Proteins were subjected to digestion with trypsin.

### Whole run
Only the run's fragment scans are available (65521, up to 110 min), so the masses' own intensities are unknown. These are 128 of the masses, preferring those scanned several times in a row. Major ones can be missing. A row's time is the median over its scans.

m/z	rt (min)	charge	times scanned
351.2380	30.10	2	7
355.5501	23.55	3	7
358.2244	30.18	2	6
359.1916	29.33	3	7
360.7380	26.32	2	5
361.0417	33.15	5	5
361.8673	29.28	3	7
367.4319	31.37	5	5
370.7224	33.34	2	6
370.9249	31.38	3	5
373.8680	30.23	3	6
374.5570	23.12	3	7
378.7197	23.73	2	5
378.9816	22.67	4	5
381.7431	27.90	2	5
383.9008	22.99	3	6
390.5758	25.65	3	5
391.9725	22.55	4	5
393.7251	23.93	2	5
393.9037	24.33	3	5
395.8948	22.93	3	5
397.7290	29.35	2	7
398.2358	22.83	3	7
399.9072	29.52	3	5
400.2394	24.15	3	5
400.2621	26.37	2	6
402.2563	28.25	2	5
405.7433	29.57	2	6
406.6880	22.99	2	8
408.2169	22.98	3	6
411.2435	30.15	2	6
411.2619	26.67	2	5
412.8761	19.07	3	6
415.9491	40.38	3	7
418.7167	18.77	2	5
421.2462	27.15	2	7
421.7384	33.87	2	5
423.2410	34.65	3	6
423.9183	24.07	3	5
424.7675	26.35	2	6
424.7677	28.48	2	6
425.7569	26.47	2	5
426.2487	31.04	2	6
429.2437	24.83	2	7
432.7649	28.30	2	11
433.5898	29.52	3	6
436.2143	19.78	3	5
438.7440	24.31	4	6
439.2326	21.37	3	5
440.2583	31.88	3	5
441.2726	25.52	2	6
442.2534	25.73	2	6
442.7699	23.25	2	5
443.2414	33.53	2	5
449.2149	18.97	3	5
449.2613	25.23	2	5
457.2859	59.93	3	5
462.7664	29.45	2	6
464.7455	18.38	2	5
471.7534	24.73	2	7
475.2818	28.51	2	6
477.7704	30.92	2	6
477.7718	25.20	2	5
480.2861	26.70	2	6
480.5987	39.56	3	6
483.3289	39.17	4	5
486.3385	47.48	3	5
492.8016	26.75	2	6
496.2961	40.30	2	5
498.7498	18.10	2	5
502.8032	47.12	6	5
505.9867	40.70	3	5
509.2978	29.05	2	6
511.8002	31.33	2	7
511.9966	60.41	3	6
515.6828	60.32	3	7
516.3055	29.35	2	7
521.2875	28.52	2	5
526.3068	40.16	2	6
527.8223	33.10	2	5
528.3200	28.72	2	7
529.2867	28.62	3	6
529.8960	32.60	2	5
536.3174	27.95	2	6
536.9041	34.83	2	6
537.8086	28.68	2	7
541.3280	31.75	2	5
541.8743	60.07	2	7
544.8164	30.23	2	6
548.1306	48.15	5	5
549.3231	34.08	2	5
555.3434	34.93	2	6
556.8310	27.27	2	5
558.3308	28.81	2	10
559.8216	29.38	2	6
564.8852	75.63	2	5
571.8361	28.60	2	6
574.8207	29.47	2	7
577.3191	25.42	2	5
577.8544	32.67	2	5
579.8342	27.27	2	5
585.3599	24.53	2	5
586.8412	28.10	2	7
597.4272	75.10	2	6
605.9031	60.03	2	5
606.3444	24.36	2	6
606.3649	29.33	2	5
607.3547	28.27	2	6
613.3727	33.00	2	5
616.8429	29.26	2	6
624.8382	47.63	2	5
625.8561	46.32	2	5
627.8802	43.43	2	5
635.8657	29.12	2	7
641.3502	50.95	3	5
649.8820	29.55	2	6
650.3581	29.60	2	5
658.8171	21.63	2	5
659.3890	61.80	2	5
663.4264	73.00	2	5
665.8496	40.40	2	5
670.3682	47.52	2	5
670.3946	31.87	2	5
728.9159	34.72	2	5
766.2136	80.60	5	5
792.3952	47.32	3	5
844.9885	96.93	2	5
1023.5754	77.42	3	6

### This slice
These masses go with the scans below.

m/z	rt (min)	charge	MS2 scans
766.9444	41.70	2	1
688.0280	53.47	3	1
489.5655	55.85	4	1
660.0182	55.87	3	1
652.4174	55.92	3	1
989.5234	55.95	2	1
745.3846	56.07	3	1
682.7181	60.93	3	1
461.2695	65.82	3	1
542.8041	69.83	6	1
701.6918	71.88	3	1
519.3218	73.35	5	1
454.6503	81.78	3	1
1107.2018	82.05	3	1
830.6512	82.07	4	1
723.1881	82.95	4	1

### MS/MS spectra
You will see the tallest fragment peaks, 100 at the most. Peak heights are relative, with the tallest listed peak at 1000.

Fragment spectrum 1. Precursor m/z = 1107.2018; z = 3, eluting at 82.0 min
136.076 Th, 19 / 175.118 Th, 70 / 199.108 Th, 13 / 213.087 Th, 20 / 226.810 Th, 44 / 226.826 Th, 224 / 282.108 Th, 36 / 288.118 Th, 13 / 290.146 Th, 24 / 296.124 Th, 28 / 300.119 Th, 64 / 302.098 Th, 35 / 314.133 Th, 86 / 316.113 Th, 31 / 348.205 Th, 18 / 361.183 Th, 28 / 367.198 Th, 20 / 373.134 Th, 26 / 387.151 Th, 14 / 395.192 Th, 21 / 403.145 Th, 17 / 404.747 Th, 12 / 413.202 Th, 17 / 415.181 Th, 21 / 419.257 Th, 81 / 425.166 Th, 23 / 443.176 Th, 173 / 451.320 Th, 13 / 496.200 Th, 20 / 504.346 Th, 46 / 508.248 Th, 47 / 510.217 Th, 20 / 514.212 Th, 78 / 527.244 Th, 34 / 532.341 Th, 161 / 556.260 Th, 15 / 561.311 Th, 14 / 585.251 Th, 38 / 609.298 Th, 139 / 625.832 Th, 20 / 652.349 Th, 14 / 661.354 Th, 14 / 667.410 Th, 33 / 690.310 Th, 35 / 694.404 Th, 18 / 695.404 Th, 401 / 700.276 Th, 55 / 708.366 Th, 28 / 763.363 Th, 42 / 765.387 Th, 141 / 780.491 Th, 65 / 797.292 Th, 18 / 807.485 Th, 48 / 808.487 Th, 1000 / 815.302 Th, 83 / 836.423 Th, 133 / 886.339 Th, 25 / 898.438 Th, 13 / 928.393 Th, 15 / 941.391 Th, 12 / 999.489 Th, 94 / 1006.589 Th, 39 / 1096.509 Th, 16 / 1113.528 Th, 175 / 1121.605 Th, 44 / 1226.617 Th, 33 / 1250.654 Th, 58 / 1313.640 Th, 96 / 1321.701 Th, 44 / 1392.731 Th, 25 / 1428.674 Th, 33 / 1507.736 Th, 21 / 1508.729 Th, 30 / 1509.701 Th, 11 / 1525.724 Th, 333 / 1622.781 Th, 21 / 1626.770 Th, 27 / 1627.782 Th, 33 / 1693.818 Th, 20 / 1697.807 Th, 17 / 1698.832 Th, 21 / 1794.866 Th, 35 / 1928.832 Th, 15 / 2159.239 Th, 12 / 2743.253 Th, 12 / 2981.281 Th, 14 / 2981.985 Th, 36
Likeliest peptide: (+304.21)-NIYLPTDEAADDATPDSINYAGVTFADR
Assignment confidence: almost certain
Lower-ranked matches: none in contention
Assigned peaks: b4 at 808.487 | b3 at 695.404 | y14 at 1525.724 | y10 at 1113.528 | PTDE internal at 443.176 | b2 at 532.341 | y7 at 765.387 | y5 at 609.298 | y8 at 836.423 | y12 at 1313.640 | y9 at 999.489 | PTD internal at 314.133 | b1 at 419.257 | PTDEA internal at 514.212 | y1 at 175.118 | a4 at 780.491 | PDS internal at 300.119 | b8 at 1250.654 | y4 at 508.248 | a2 at 504.346 | b7 at 1121.605 | b9 at 1321.701 | y14²⁺ at 763.363 | b6 at 1006.589 | PTDEAA internal at 585.251 | PDS-H2O internal at 282.108 | ADD internal at 302.098 | PDSINY internal at 690.310 | b14 at 1794.866 | PDSIN internal at 527.244 | y13 at 1428.674 | y15 isotope at 1627.782 | a3 at 667.410 | y11 at 1226.617 | DEA internal at 316.113 | PTD-H2O internal at 296.124 | y6 at 708.366 | y3 at 361.183 | y15 at 1626.770 | AADD internal at 373.134 | b10 at 1392.731 | y2 at 290.146 | b12 at 1622.781 | PD internal at 213.087 | b13 at 1693.818 | imm. Y at 136.076 | PDSI internal at 413.202 | y16 at 1697.807 | DDAT internal at 403.145 | y10-NH3 at 1096.509 | DEAA internal at 387.151 | PT internal at 199.108 | DAT internal at 288.118

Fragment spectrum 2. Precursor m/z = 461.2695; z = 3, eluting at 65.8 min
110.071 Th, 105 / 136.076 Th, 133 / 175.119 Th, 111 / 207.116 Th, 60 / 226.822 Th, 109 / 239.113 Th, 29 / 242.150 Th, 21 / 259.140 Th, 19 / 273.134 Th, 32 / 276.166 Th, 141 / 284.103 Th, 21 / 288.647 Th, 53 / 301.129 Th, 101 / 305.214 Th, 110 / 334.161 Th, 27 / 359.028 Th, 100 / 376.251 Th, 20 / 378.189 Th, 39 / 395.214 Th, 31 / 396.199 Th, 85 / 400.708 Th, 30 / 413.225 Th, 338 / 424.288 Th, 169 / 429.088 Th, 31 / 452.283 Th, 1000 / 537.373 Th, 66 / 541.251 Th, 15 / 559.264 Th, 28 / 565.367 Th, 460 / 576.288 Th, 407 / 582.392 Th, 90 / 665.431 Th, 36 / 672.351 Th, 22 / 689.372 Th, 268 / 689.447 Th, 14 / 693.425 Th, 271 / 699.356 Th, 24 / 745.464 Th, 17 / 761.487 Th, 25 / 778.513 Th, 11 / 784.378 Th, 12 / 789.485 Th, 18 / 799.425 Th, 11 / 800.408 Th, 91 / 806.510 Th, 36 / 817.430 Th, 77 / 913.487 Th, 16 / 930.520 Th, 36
Likeliest peptide: (+304.21)-FLQLYHTR
Assignment confidence: almost certain
Lower-ranked matches: none in contention
Assigned peaks: b1 at 452.283 | b2 at 565.367 | y4 at 576.288 | y3 at 413.225 | b3 at 693.425 | y5 at 689.372 | a1 at 424.288 | y2 at 276.166 | imm. Y at 136.076 | y1 at 175.119 | intact tag at 305.214 | imm. H at 110.071 | YH internal at 301.129 | y6-NH3 at 800.408 | y3-NH3 at 396.199 | y6 at 817.430 | a2 at 537.373 | y3²⁺ at 207.116 | y4²⁺ at 288.647 | a3 at 665.431 | b4 at 806.510 | y7 at 930.520 | YH-CO internal at 273.134 | y3-H2O at 395.214 | y6-NH3²⁺ at 400.708 | HT internal at 239.113 | y4-NH3 at 559.264 | y5-NH3 at 672.351 | LQ internal at 242.150 | y2-NH3 at 259.140 | b4-NH3 at 789.485 | y7-NH3 at 913.487 | a4 at 778.513 | y6-H2O at 799.425

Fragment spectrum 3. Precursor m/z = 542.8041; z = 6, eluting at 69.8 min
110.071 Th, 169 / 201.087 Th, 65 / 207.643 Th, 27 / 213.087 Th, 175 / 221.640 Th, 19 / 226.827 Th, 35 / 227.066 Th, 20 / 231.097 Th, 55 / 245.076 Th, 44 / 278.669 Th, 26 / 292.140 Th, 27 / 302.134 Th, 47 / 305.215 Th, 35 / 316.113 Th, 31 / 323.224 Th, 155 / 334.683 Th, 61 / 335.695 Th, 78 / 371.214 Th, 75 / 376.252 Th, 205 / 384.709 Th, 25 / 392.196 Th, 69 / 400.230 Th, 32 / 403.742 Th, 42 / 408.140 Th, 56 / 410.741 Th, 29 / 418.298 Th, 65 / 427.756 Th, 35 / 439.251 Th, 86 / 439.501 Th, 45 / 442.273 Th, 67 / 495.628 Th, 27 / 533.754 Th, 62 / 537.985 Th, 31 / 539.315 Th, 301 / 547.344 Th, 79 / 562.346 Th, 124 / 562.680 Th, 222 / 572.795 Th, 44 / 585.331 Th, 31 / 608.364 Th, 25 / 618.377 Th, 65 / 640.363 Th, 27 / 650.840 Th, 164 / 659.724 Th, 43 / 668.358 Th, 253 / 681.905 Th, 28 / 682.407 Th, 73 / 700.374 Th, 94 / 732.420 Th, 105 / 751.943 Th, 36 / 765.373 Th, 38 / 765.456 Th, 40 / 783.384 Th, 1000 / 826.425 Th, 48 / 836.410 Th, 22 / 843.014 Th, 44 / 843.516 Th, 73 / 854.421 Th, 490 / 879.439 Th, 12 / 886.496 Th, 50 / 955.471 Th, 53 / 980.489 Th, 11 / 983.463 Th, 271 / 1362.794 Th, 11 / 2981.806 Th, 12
Likeliest peptide: no peptide assigned

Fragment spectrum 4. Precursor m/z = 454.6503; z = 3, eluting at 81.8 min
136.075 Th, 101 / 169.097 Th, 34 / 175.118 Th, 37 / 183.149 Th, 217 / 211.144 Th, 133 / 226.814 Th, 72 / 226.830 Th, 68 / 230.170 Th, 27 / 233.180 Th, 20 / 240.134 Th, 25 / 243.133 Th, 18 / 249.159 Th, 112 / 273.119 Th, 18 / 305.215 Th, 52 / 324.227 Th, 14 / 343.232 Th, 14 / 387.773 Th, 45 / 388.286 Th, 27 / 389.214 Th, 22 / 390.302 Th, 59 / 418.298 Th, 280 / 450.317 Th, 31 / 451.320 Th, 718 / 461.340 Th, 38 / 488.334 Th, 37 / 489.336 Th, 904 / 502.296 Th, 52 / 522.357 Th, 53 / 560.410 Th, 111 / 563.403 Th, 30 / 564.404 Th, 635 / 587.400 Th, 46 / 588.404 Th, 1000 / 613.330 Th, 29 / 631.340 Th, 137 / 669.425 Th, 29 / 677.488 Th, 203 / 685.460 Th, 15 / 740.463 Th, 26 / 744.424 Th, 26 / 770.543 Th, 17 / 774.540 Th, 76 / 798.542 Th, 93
Likeliest peptide: (+304.21)-LAVPLIK(+304.21)
Assignment confidence: almost certain
Lower-ranked matches: none in contention
Assigned peaks: b3 at 588.404 | b2 at 489.336 | y1 at 451.320 | y2 at 564.404 | b1 at 418.298 | PL-CO internal at 183.149 | y3 at 677.488 | PL internal at 211.144 | a3 at 560.410 | b5 at 798.542 | y4 at 774.540 | a1 at 390.302 | intact tag at 305.215 | y4²⁺ at 387.773 | a2 at 461.340 | a5 at 770.543 | b4 at 685.460 | PLI internal at 324.227

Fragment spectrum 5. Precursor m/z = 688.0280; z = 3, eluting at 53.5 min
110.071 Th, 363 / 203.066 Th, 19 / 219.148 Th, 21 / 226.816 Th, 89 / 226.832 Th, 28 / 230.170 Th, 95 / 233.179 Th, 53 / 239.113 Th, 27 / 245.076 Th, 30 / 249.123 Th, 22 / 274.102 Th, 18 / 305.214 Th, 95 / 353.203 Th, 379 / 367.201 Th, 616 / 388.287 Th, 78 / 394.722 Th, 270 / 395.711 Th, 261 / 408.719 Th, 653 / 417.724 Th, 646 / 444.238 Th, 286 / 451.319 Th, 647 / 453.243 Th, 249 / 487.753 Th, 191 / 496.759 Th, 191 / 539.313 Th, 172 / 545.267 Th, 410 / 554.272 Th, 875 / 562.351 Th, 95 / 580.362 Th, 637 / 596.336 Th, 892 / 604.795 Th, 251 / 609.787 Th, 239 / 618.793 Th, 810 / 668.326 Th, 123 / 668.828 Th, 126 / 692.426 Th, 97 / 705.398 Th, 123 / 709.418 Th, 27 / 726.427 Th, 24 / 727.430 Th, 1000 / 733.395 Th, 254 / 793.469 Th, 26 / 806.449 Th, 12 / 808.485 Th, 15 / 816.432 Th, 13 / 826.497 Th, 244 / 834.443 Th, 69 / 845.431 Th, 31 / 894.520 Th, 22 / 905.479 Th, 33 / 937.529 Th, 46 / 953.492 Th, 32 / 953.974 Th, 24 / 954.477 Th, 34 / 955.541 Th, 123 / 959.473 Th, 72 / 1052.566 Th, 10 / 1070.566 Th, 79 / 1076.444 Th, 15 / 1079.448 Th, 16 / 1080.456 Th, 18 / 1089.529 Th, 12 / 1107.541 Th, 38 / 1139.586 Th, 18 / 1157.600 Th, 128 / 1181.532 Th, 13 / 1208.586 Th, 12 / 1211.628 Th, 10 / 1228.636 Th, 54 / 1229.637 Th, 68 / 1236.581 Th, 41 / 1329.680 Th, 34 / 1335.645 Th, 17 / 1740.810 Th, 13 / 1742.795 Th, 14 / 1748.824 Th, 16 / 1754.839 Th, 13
Likeliest peptide: (+304.21)-YAGHTASDEVFEK(+304.21)
Assignment confidence: almost certain
Lower-ranked matches: none in contention
Assigned peaks: y3 at 727.430 | b3 at 596.336 | b8²⁺ at 554.272 | b9²⁺ at 618.793 | b5-H2O²⁺ at 408.719 | y1 at 451.319 | b5²⁺ at 417.724 | y2 at 580.362 | b4²⁺ at 367.201 | b8-H2O²⁺ at 545.267 | imm. H at 110.071 | b6-H2O²⁺ at 444.238 | b4 at 733.395 | b6²⁺ at 453.243 | y4 at 826.497 | b9-H2O²⁺ at 609.787 | b7-H2O²⁺ at 487.753 | b7²⁺ at 496.759 | b2 at 539.313 | y7 at 1157.600 | b10²⁺ isotope at 668.828 | y5 at 955.541 | b10²⁺ at 668.326 | a4 at 705.398 | intact tag at 305.214 | y2-H2O at 562.351 | y6 at 1070.566 | b5 at 834.443 | y8 isotope at 1229.637 | y8 at 1228.636 | y5-H2O at 937.529 | b9 at 1236.581 | b8 at 1107.541 | y9 at 1329.680 | b6 at 905.479 | DE internal at 245.076 | HT internal at 239.113 | y3-H2O at 709.418 | SD internal at 203.066 | ASD internal at 274.102 | y7-H2O at 1139.586 | b10 at 1335.645 | y4-H2O at 808.485 | b5-H2O at 816.432 | a5 at 806.449 | b8-H2O at 1089.529 | a9 at 1208.586 | y6-H2O at 1052.566

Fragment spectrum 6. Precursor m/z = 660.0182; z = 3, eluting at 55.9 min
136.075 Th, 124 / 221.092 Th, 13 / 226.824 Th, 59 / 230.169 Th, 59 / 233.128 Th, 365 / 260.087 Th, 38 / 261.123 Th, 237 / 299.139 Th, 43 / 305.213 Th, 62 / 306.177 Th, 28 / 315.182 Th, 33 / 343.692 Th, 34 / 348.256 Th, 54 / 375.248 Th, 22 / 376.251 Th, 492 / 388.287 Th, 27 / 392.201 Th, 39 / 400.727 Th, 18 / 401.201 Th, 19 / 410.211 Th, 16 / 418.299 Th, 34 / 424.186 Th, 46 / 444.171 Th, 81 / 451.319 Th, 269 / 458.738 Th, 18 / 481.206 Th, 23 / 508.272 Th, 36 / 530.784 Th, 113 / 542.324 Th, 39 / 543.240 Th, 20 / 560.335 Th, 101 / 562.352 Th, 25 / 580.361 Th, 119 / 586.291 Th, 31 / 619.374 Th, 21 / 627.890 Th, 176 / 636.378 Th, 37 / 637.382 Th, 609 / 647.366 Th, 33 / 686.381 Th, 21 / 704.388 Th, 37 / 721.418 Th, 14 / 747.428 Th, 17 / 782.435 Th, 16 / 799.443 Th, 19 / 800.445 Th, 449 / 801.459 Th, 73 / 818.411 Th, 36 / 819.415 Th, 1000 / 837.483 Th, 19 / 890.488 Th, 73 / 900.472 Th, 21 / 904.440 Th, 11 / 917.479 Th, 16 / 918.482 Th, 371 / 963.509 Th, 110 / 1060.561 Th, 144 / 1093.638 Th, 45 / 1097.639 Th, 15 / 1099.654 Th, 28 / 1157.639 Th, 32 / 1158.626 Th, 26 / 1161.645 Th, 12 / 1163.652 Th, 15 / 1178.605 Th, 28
Likeliest peptide: (+304.21)-APSSGDVPYYGEK(+304.21)
Assignment confidence: almost certain
Lower-ranked matches: none in contention
Assigned peaks: b6 at 819.415 | y3 at 637.382 | b1 at 376.251 | y4 at 800.445 | b7 at 918.482 | PY-CO internal at 233.128 | y1 at 451.319 | PY internal at 261.123 | y6 at 1060.561 | imm. Y at 136.075 | y2 at 580.361 | y6²⁺ at 530.784 | y5 at 963.509 | b3 at 560.335 | PSSGD internal at 444.171 | a7 at 890.488 | intact tag at 305.213 | a1 at 348.256 | PYY internal at 424.186 | b3-H2O at 542.324 | SGD internal at 260.087 | b5 at 704.388 | b4 at 647.366 | b9 at 1178.605 | y2-H2O at 562.352 | PYYG internal at 481.206 | y3-H2O at 619.374 | b5-H2O at 686.381 | b7-H2O at 900.472 | PSSGDV internal at 543.240 | y4²⁺ at 400.727 | y4-H2O at 782.435 | YG internal at 221.092

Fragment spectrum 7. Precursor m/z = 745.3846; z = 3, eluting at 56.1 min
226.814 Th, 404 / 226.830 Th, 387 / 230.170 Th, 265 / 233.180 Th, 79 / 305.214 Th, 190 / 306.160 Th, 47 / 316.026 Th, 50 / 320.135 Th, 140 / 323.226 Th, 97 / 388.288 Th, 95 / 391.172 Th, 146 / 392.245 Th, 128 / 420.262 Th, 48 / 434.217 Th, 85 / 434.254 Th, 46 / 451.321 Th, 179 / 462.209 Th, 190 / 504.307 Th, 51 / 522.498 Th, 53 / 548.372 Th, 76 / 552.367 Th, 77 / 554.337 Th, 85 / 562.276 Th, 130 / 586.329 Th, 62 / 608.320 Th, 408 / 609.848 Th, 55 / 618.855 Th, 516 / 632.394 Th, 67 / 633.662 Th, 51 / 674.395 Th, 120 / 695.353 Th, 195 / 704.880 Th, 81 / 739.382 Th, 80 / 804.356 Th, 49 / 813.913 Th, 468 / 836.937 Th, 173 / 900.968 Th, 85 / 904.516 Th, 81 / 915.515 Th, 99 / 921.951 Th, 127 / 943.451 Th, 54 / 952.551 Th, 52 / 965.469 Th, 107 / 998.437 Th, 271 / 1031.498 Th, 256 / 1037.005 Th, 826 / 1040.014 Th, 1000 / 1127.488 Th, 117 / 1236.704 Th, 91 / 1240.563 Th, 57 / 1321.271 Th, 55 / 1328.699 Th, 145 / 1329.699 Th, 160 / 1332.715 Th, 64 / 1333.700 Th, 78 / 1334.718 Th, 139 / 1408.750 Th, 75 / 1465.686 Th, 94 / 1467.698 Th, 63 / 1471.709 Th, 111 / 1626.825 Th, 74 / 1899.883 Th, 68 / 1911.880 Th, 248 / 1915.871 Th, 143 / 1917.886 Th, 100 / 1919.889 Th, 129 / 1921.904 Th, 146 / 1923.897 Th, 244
Likeliest peptide: (+304.21)-STDSMGDELK(+304.21)QQMR
Assignment confidence: almost certain
Lower-ranked matches: none in contention
Assigned peaks: y7²⁺ at 618.855 | y11²⁺ at 813.913 | b3 at 608.320 | b7 at 998.437 | b4 at 695.353 | intact tag at 305.214 | b10²⁺ at 836.937 | y4 at 562.276 | b1 at 392.245 | y13²⁺ at 921.951 | b8 at 1127.488 | y7 at 1236.704 | y3 at 434.217 | y6²⁺ at 554.337 | b11²⁺ at 900.968 | y9²⁺ at 704.880 | prec-H2O³⁺ at 739.382 | y9 at 1408.750 | y11 at 1626.825 | b9 at 1240.563 | y7-H2O²⁺ at 609.848 | y2 at 306.160

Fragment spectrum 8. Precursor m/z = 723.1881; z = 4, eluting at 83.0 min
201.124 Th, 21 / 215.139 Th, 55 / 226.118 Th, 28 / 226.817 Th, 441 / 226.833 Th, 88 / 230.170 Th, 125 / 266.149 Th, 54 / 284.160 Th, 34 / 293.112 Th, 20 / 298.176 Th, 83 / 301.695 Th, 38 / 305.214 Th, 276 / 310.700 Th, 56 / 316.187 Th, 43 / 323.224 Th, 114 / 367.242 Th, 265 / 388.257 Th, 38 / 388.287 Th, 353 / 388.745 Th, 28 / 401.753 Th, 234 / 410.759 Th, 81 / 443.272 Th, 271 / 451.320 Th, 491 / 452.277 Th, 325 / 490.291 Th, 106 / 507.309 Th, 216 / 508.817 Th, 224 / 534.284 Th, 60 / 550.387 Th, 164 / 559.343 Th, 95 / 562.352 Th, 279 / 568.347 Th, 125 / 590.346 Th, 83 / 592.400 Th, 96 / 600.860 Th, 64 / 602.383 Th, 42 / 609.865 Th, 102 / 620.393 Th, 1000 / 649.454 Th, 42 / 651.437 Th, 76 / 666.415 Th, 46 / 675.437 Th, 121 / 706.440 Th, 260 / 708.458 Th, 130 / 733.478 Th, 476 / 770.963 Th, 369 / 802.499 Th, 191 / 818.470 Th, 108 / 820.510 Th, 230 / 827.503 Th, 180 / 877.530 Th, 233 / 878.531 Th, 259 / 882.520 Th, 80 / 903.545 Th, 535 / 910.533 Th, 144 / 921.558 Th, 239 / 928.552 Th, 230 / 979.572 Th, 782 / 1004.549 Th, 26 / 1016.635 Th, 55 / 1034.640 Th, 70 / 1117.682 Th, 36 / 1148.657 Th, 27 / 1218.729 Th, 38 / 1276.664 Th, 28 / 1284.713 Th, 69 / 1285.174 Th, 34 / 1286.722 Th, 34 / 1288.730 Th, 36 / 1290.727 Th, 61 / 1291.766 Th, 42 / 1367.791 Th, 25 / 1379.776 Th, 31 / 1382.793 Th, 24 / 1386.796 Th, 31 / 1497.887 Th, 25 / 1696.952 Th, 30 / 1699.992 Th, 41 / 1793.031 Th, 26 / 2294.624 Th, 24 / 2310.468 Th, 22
Likeliest peptide: (+304.21)-TTIISTITTLEK(+304.21)PSSGTVK(+304.21)
Assignment confidence: almost certain
Lower-ranked matches: none in contention
Assigned peaks: b3 at 620.393 | y7 at 979.572 | b6-H2O at 903.545 | y1 at 451.320 | b4 at 733.478 | y9²⁺ at 770.963 | EK(+304.21) internal at 562.352 | intact tag at 305.214 | y8²⁺ at 706.440 | b6 at 921.558 | b5 at 820.510 | y12²⁺ at 928.552 | b2 at 507.309 | b5-H2O at 802.499 | y10²⁺ at 827.503 | y2 at 550.387 | y4 at 708.458 | LEK(+304.21) internal at 675.437 | y7²⁺ at 490.291 | a3 at 592.400 | TIT-H2O internal at 298.176 | y6 at 882.520 | y3 at 651.437 | b7 at 1034.640 | TI internal at 215.139 | b7-H2O at 1016.635 | TIT internal at 316.187 | b3-H2O at 602.383 | b9-H2O at 1218.729 | b8-H2O at 1117.682 | IS internal at 201.124

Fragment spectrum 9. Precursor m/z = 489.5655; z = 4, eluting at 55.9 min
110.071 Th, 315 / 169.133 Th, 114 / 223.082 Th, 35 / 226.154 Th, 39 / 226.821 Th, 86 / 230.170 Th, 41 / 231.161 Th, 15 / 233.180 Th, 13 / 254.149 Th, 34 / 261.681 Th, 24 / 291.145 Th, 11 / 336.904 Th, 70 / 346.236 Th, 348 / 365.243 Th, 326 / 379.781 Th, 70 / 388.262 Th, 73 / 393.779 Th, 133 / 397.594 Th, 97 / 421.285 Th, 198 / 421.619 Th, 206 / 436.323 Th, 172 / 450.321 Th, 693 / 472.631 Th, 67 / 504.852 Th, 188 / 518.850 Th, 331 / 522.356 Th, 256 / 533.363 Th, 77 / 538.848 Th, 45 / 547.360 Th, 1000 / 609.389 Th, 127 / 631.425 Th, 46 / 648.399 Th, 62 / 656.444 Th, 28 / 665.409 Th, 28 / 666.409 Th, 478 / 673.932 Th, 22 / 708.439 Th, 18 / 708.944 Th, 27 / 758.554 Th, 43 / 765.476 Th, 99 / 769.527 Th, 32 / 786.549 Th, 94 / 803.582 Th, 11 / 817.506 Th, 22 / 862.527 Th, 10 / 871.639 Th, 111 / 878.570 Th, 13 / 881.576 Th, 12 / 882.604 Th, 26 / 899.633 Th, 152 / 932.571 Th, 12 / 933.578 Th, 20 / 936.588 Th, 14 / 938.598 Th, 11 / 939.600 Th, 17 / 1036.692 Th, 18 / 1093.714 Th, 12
Likeliest peptide: (+304.21)-RVILLHGPVGSAK(+304.21)
Assignment confidence: almost certain
Lower-ranked matches: none in contention
Assigned peaks: b7²⁺ at 547.360 | b5²⁺ at 450.321 | y4 at 666.409 | b6³⁺ at 346.236 | b6²⁺ at 518.850 | b7³⁺ at 365.243 | imm. H at 110.071 | y2 at 522.356 | b5 at 899.633 | b4²⁺ at 393.779 | y3 at 609.389 | a5 at 871.639 | y5 at 765.476 | b8³⁺ at 397.594 | b4 at 786.549 | y4-H2O at 648.399 | b7-NH3²⁺ at 538.848 | a4 at 758.554 | GPV internal at 254.149 | b4-NH3 at 769.527 | b3-NH3 at 656.444 | b11-H2O²⁺ isotope at 708.944 | b5-NH3 at 882.604 | y2²⁺ at 261.681 | b10²⁺ at 673.932 | b6 at 1036.692 | b11-H2O²⁺ at 708.439 | b1²⁺ at 231.161 | b7 at 1093.714 | y6 at 862.527

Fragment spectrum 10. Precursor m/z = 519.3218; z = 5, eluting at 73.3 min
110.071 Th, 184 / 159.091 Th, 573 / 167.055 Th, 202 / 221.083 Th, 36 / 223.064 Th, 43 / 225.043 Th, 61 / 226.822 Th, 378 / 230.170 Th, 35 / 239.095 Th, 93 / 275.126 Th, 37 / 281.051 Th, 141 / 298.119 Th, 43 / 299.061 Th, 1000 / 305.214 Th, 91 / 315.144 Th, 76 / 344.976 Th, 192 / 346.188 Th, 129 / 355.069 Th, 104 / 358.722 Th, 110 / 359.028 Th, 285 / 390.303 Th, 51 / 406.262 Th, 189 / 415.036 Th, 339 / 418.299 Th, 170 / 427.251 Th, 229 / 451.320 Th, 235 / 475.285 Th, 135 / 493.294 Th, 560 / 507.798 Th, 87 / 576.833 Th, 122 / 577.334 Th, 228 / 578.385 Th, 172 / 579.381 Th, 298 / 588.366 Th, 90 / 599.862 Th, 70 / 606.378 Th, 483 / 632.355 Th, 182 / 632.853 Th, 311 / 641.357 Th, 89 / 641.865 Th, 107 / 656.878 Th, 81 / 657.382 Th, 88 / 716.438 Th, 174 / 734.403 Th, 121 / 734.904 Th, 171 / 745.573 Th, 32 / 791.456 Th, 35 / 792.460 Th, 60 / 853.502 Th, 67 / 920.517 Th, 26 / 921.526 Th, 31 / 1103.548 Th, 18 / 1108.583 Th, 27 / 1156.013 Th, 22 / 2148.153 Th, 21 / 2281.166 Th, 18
Likeliest peptide: not identified
Part of the spectrum fits: (+304.21)-TSIWQWIHHQK(+304.21), 4+, precursor 518.80. Ions: y1 at 451.320 | b2 at 493.294 | y2 at 579.381 | b3 at 606.378 | y3 at 716.438 | b4 at 792.460 | y4 at 853.502 | b5 at 920.517

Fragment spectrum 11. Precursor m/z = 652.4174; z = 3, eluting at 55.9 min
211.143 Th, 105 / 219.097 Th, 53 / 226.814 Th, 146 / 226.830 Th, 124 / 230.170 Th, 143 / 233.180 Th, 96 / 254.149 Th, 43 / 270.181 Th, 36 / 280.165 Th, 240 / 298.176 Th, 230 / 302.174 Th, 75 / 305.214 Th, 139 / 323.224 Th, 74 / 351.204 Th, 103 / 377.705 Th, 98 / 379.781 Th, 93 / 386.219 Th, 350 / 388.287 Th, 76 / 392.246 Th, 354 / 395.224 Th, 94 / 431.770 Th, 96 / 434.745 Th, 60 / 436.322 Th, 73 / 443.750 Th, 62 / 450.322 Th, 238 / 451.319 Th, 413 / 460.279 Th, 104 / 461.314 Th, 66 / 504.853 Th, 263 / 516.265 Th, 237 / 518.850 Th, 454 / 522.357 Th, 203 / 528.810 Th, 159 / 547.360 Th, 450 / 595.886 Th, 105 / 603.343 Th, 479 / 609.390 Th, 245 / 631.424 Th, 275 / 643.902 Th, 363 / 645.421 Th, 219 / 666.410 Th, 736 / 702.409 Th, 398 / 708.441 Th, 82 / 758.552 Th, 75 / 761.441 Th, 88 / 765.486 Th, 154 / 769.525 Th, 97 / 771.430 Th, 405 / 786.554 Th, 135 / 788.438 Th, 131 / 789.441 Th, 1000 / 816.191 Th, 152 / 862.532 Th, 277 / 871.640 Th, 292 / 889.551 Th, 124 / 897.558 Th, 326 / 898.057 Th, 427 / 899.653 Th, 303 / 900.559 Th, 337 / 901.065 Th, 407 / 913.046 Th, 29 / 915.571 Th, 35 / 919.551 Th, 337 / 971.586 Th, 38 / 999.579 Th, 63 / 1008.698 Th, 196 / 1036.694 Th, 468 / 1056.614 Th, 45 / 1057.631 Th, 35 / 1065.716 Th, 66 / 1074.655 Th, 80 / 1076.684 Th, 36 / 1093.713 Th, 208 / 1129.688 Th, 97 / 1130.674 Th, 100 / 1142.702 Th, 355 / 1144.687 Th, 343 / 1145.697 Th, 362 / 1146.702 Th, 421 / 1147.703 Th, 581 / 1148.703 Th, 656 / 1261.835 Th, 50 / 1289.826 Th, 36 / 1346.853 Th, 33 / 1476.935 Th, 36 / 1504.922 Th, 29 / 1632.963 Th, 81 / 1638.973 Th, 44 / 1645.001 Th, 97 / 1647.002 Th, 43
Same neutral mass as scan 9, in a different charge state and at about the same time. Shared peaks include that scan's b6²⁺, b7, b7²⁺, y2, y3, y4, y5 and y6.
Likeliest peptide: (+304.21)-RVILLHGPVGSAK(+304.21)
Assignment confidence: almost certain
Lower-ranked matches: none in contention
Assigned peaks: y4 at 666.410 | b6 at 1036.694 | b6²⁺ at 518.850 | b7²⁺ at 547.360 | y1 at 451.319 | y7 at 919.551 | y6 at 862.532 | y3 at 609.390 | b5²⁺ at 450.322 | b9²⁺ at 645.421 | b7 at 1093.713 | y2 at 522.357 | a6 at 1008.698 | y8²⁺ at 528.810 | y5 at 765.486 | intact tag at 305.214 | b4 at 786.554 | b8²⁺ at 595.886 | y7²⁺ at 460.279 | b4-NH3 at 769.525 | y6²⁺ at 431.770 | b11-H2O²⁺ at 708.441 | a4 at 758.552 | b1 at 461.314 | a7 at 1065.716 | a9 at 1261.835 | y8 at 1056.614 | GPV internal at 254.149 | y12-H2O at 1476.935 | b7-NH3 at 1076.684 | b9 at 1289.826 | b10 at 1346.853 | b12 at 1504.922
Probable co-eluting peptide: (+304.21)-SPNVSPLSAE, 2+, precursor 652.85. Ions: y2 at 219.097 | y5 at 516.265 | b3 at 603.343 | b4 at 702.409 | b5 at 789.441 | b7 at 999.579

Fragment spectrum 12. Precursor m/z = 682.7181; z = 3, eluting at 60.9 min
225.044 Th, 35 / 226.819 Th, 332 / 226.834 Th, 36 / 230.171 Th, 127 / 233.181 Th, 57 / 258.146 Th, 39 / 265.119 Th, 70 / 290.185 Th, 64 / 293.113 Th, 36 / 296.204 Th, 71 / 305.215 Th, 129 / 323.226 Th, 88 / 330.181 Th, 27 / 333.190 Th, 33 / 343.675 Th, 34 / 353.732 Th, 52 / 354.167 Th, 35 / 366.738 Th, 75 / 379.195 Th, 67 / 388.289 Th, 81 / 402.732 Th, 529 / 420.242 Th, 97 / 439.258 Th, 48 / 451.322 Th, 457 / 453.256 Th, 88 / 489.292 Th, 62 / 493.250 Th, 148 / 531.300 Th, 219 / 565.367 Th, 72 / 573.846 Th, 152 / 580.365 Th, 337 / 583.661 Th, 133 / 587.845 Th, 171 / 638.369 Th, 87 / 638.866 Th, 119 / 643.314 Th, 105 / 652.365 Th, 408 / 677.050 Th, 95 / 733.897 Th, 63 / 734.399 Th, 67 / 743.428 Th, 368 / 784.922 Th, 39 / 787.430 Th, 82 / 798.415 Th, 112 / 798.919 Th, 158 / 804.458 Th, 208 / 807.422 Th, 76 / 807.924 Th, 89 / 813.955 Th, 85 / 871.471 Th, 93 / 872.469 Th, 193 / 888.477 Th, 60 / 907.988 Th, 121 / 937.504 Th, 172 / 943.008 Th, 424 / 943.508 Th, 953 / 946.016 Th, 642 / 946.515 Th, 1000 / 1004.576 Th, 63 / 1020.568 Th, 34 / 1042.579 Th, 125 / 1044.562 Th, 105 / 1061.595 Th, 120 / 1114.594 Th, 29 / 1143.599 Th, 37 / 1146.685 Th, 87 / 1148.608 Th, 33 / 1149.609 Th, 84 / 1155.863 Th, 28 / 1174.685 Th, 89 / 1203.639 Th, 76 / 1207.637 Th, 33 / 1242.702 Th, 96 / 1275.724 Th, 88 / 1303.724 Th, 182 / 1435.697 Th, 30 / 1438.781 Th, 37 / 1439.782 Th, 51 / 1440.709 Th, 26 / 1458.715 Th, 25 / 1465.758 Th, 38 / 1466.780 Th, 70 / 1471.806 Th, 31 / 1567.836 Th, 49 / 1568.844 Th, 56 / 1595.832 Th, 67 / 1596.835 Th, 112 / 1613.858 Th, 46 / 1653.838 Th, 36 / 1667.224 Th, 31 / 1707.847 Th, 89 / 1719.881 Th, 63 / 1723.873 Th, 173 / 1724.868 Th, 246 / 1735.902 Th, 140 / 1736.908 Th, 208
Likeliest peptide: (+304.21)-DRLDTVGLEYEK(+304.21)
Assignment confidence: almost certain
Lower-ranked matches: none in contention
Assigned peaks: b4²⁺ at 402.732 | y1 at 451.322 | b9²⁺ at 652.365 | y3 at 743.428 | y2 at 580.365 | b7²⁺ at 531.300 | b4 at 804.458 | y4 at 872.469 | b9 at 1303.724 | b8²⁺ at 587.845 | b11²⁺ isotope at 798.919 | intact tag at 305.215 | y6 at 1042.579 | b7 at 1061.595 | b11²⁺ at 798.415 | b11 isotope at 1596.835 | b7-NH3 at 1044.562 | b1 at 420.242 | y8 at 1242.702 | prec-NH3³⁺ at 677.050 | b8 at 1174.685 | a9 at 1275.724 | b5²⁺ at 453.256 | a8 at 1146.685 | y11²⁺ at 813.955 | b4-NH3 at 787.430 | b10 at 1466.780 | b11 at 1595.832 | b10²⁺ isotope at 734.399 | b10²⁺ at 733.897 | b6 at 1004.576 | b5-NH3 at 888.477 | a11 isotope at 1568.844 | a11 at 1567.836 | TVG internal at 258.146

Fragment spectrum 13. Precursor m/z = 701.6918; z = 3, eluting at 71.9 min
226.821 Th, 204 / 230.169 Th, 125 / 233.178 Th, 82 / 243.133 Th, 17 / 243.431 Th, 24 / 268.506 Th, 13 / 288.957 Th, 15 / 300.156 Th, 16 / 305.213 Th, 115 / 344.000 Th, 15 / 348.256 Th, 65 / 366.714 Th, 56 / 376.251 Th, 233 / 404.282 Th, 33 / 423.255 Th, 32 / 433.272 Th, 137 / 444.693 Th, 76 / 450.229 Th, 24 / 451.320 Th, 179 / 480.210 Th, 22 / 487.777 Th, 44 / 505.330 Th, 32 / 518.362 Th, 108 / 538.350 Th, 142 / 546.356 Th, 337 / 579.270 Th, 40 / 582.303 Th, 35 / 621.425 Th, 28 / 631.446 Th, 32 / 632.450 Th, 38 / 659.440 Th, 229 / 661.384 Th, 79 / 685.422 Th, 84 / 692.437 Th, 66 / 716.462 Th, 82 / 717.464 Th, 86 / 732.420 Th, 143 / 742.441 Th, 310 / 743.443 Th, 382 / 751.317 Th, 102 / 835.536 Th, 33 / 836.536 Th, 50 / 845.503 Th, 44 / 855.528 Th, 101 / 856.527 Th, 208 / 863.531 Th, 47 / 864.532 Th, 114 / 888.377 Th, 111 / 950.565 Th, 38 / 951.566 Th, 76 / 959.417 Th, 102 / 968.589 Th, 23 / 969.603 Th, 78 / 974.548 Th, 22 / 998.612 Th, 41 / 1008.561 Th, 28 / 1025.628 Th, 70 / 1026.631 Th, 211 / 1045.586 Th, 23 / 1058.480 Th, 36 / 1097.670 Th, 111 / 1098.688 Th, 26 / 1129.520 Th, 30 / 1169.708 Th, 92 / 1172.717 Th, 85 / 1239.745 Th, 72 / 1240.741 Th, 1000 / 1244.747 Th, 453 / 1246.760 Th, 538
Likeliest peptide: (+304.21)-GVAEAIEAVAHGDESTSR
Assignment confidence: highly likely
Lower-ranked matches: none in contention
Assigned peaks: b5 at 732.420 | intact tag at 305.213 | y8 at 888.377 | y7 at 751.317 | y9 at 959.417 | b4 at 661.384 | y8²⁺ at 444.693 | b6 at 845.503 | y5 at 579.270 | y10 at 1058.480 | y11 at 1129.520 | y4 at 450.229 | b8 at 1045.586 | y9²⁺ at 480.210 | b7 at 974.548
Probable co-eluting peptide: (+304.21)-AGLIGFSK(+304.21), 2+, precursor 700.94. Ions: b2 at 433.272 | y1 at 451.320 | y2 at 538.350 | b3 at 546.356 | b4 at 659.440 | y3 at 685.422 | b5 at 716.462 | y4 at 742.441 | y5 at 855.528 | b6 at 863.531 | b7 at 950.565 | y7 at 1025.628

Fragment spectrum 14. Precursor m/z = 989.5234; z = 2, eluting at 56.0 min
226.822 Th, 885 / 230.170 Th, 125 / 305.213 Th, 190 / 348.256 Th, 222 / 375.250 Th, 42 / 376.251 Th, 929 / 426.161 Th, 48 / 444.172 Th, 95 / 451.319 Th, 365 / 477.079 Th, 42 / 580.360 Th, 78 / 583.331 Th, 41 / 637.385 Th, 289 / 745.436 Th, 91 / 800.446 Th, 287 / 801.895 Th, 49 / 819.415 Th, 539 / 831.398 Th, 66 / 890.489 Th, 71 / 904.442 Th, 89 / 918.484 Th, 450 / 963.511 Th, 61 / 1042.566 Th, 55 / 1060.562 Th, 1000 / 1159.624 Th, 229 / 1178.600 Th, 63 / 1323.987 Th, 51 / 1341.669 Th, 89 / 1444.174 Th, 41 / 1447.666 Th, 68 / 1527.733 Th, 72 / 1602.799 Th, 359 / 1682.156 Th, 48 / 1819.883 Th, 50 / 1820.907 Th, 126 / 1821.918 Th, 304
The same neutral mass as scan 6, in a different charge state and at about the same time. The peaks in common include that scan's b7, b9, y1, y2, y3, y4, y5 and y6.
Likeliest peptide: (+304.21)-APSSGDVPYYGEK(+304.21)
Assignment confidence: almost certain
Lower-ranked matches: none in contention
Assigned peaks: y6 at 1060.562 | b1 at 376.251 | b6 at 819.415 | b7 at 918.484 | y1 at 451.319 | y12 at 1602.799 | y3 at 637.385 | y4 at 800.446 | y7 at 1159.624 | a1 at 348.256 | intact tag at 305.213 | PSSGD internal at 444.172 | b10 at 1341.669 | y2 at 580.360 | b12 at 1527.733 | a7 at 890.489 | b9 at 1178.600 | y5 at 963.511 | y12²⁺ at 801.895

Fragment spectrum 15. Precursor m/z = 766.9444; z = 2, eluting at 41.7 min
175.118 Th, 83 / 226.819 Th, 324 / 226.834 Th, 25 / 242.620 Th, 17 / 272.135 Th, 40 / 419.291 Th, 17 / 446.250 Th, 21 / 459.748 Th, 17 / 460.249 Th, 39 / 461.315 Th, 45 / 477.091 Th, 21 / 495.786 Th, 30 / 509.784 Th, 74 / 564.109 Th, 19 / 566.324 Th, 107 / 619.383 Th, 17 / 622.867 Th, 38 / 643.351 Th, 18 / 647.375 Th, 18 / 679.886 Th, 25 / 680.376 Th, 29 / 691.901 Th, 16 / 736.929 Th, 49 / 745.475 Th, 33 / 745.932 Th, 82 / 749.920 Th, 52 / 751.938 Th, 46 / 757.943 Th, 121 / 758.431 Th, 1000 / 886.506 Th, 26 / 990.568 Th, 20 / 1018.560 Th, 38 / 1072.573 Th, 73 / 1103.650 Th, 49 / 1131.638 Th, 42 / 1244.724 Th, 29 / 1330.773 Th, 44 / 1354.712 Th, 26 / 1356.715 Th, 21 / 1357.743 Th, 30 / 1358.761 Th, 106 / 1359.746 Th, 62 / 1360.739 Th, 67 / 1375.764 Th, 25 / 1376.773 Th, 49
Likeliest peptide: (+304.21)-RGENASVILNR
Assignment confidence: almost certain
Lower-ranked matches: none in contention
Assigned peaks: prec-NH3²⁺ at 758.431 | prec-H2O²⁺ at 757.943 | b8²⁺ at 566.324 | b10 at 1358.761 | y1 at 175.118 | b7²⁺ at 509.784 | y10 at 1072.573 | a8 at 1103.650 | b1 at 461.315 | a10 at 1330.773 | b8 at 1131.638 | y2-NH3 at 272.135 | b6²⁺ at 460.249 | b7 at 1018.560 | b9²⁺ at 622.867 | b9 at 1244.724 | y8 at 886.506 | b10²⁺ at 679.886 | a7 at 990.568 | b3 at 647.375 | a3 at 619.383

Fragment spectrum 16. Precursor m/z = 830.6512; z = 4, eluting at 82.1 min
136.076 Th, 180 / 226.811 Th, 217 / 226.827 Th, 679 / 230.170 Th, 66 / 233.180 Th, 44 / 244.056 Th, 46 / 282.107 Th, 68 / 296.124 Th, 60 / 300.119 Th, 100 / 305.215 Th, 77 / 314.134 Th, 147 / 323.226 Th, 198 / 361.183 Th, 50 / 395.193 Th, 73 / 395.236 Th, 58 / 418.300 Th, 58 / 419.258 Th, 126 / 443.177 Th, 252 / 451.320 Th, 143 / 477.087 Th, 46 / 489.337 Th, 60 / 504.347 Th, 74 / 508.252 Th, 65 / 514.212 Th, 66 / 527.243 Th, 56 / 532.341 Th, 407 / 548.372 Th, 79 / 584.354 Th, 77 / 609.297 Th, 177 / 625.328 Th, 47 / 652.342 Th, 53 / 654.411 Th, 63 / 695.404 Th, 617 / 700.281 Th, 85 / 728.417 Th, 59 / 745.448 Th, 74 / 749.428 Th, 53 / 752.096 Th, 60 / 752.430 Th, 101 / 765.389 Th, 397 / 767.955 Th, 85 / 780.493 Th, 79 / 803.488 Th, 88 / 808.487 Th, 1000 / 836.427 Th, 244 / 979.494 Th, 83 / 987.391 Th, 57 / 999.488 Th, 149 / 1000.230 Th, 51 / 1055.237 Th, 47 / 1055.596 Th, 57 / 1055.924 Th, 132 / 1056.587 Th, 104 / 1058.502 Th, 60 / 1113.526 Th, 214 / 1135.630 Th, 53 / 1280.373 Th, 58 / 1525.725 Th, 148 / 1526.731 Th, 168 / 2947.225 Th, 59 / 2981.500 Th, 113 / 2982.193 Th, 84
Same neutral mass as scan 1, in a different charge state and at about the same time. Recurring here: scan 1's y3, y4, y5, y7, y8, y9, y10 and y14.
Likeliest peptide: (+304.21)-NIYLPTDEAADDATPDSINYAGVTFADR
Assignment confidence: highly likely
Lower-ranked matches: none in contention
Assigned peaks: b4 at 808.487 | b3 at 695.404 | b2 at 532.341 | y7 at 765.389 | PTDE internal at 443.177 | y8 at 836.427 | y10 at 1113.526 | imm. Y at 136.076 | y5 at 609.297 | y14 isotope at 1526.731 | y9 at 999.488 | y14 at 1525.725 | PTD internal at 314.134 | b1 at 419.258 | PDS internal at 300.119 | a4 at 780.493 | intact tag at 305.215 | a2 at 504.347 | PDS-H2O internal at 282.107 | PTDEA internal at 514.212 | y4 at 508.252 | PTD-H2O internal at 296.124 | PDSIN internal at 527.243 | y3 at 361.183

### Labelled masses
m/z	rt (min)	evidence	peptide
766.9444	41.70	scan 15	(+304.21)-RGENASVILNR
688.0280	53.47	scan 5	(+304.21)-YAGHTASDEVFEK(+304.21)
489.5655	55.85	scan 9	(+304.21)-RVILLHGPVGSAK(+304.21)
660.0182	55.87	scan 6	(+304.21)-APSSGDVPYYGEK(+304.21)
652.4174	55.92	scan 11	(+304.21)-RVILLHGPVGSAK(+304.21)
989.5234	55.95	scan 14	(+304.21)-APSSGDVPYYGEK(+304.21)
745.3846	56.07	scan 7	(+304.21)-STDSMGDELK(+304.21)QQMR
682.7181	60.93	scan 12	(+304.21)-DRLDTVGLEYEK(+304.21)
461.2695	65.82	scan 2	(+304.21)-FLQLYHTR
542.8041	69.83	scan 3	unknown
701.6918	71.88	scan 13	(+304.21)-GVAEAIEAVAHGDESTSR
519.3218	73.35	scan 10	unknown
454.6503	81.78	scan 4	(+304.21)-LAVPLIK(+304.21)
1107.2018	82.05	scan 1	(+304.21)-NIYLPTDEAADDATPDSINYAGVTFADR
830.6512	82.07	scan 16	(+304.21)-NIYLPTDEAADDATPDSINYAGVTFADR
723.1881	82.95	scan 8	(+304.21)-TTIISTITTLEK(+304.21)PSSGTVK(+304.21)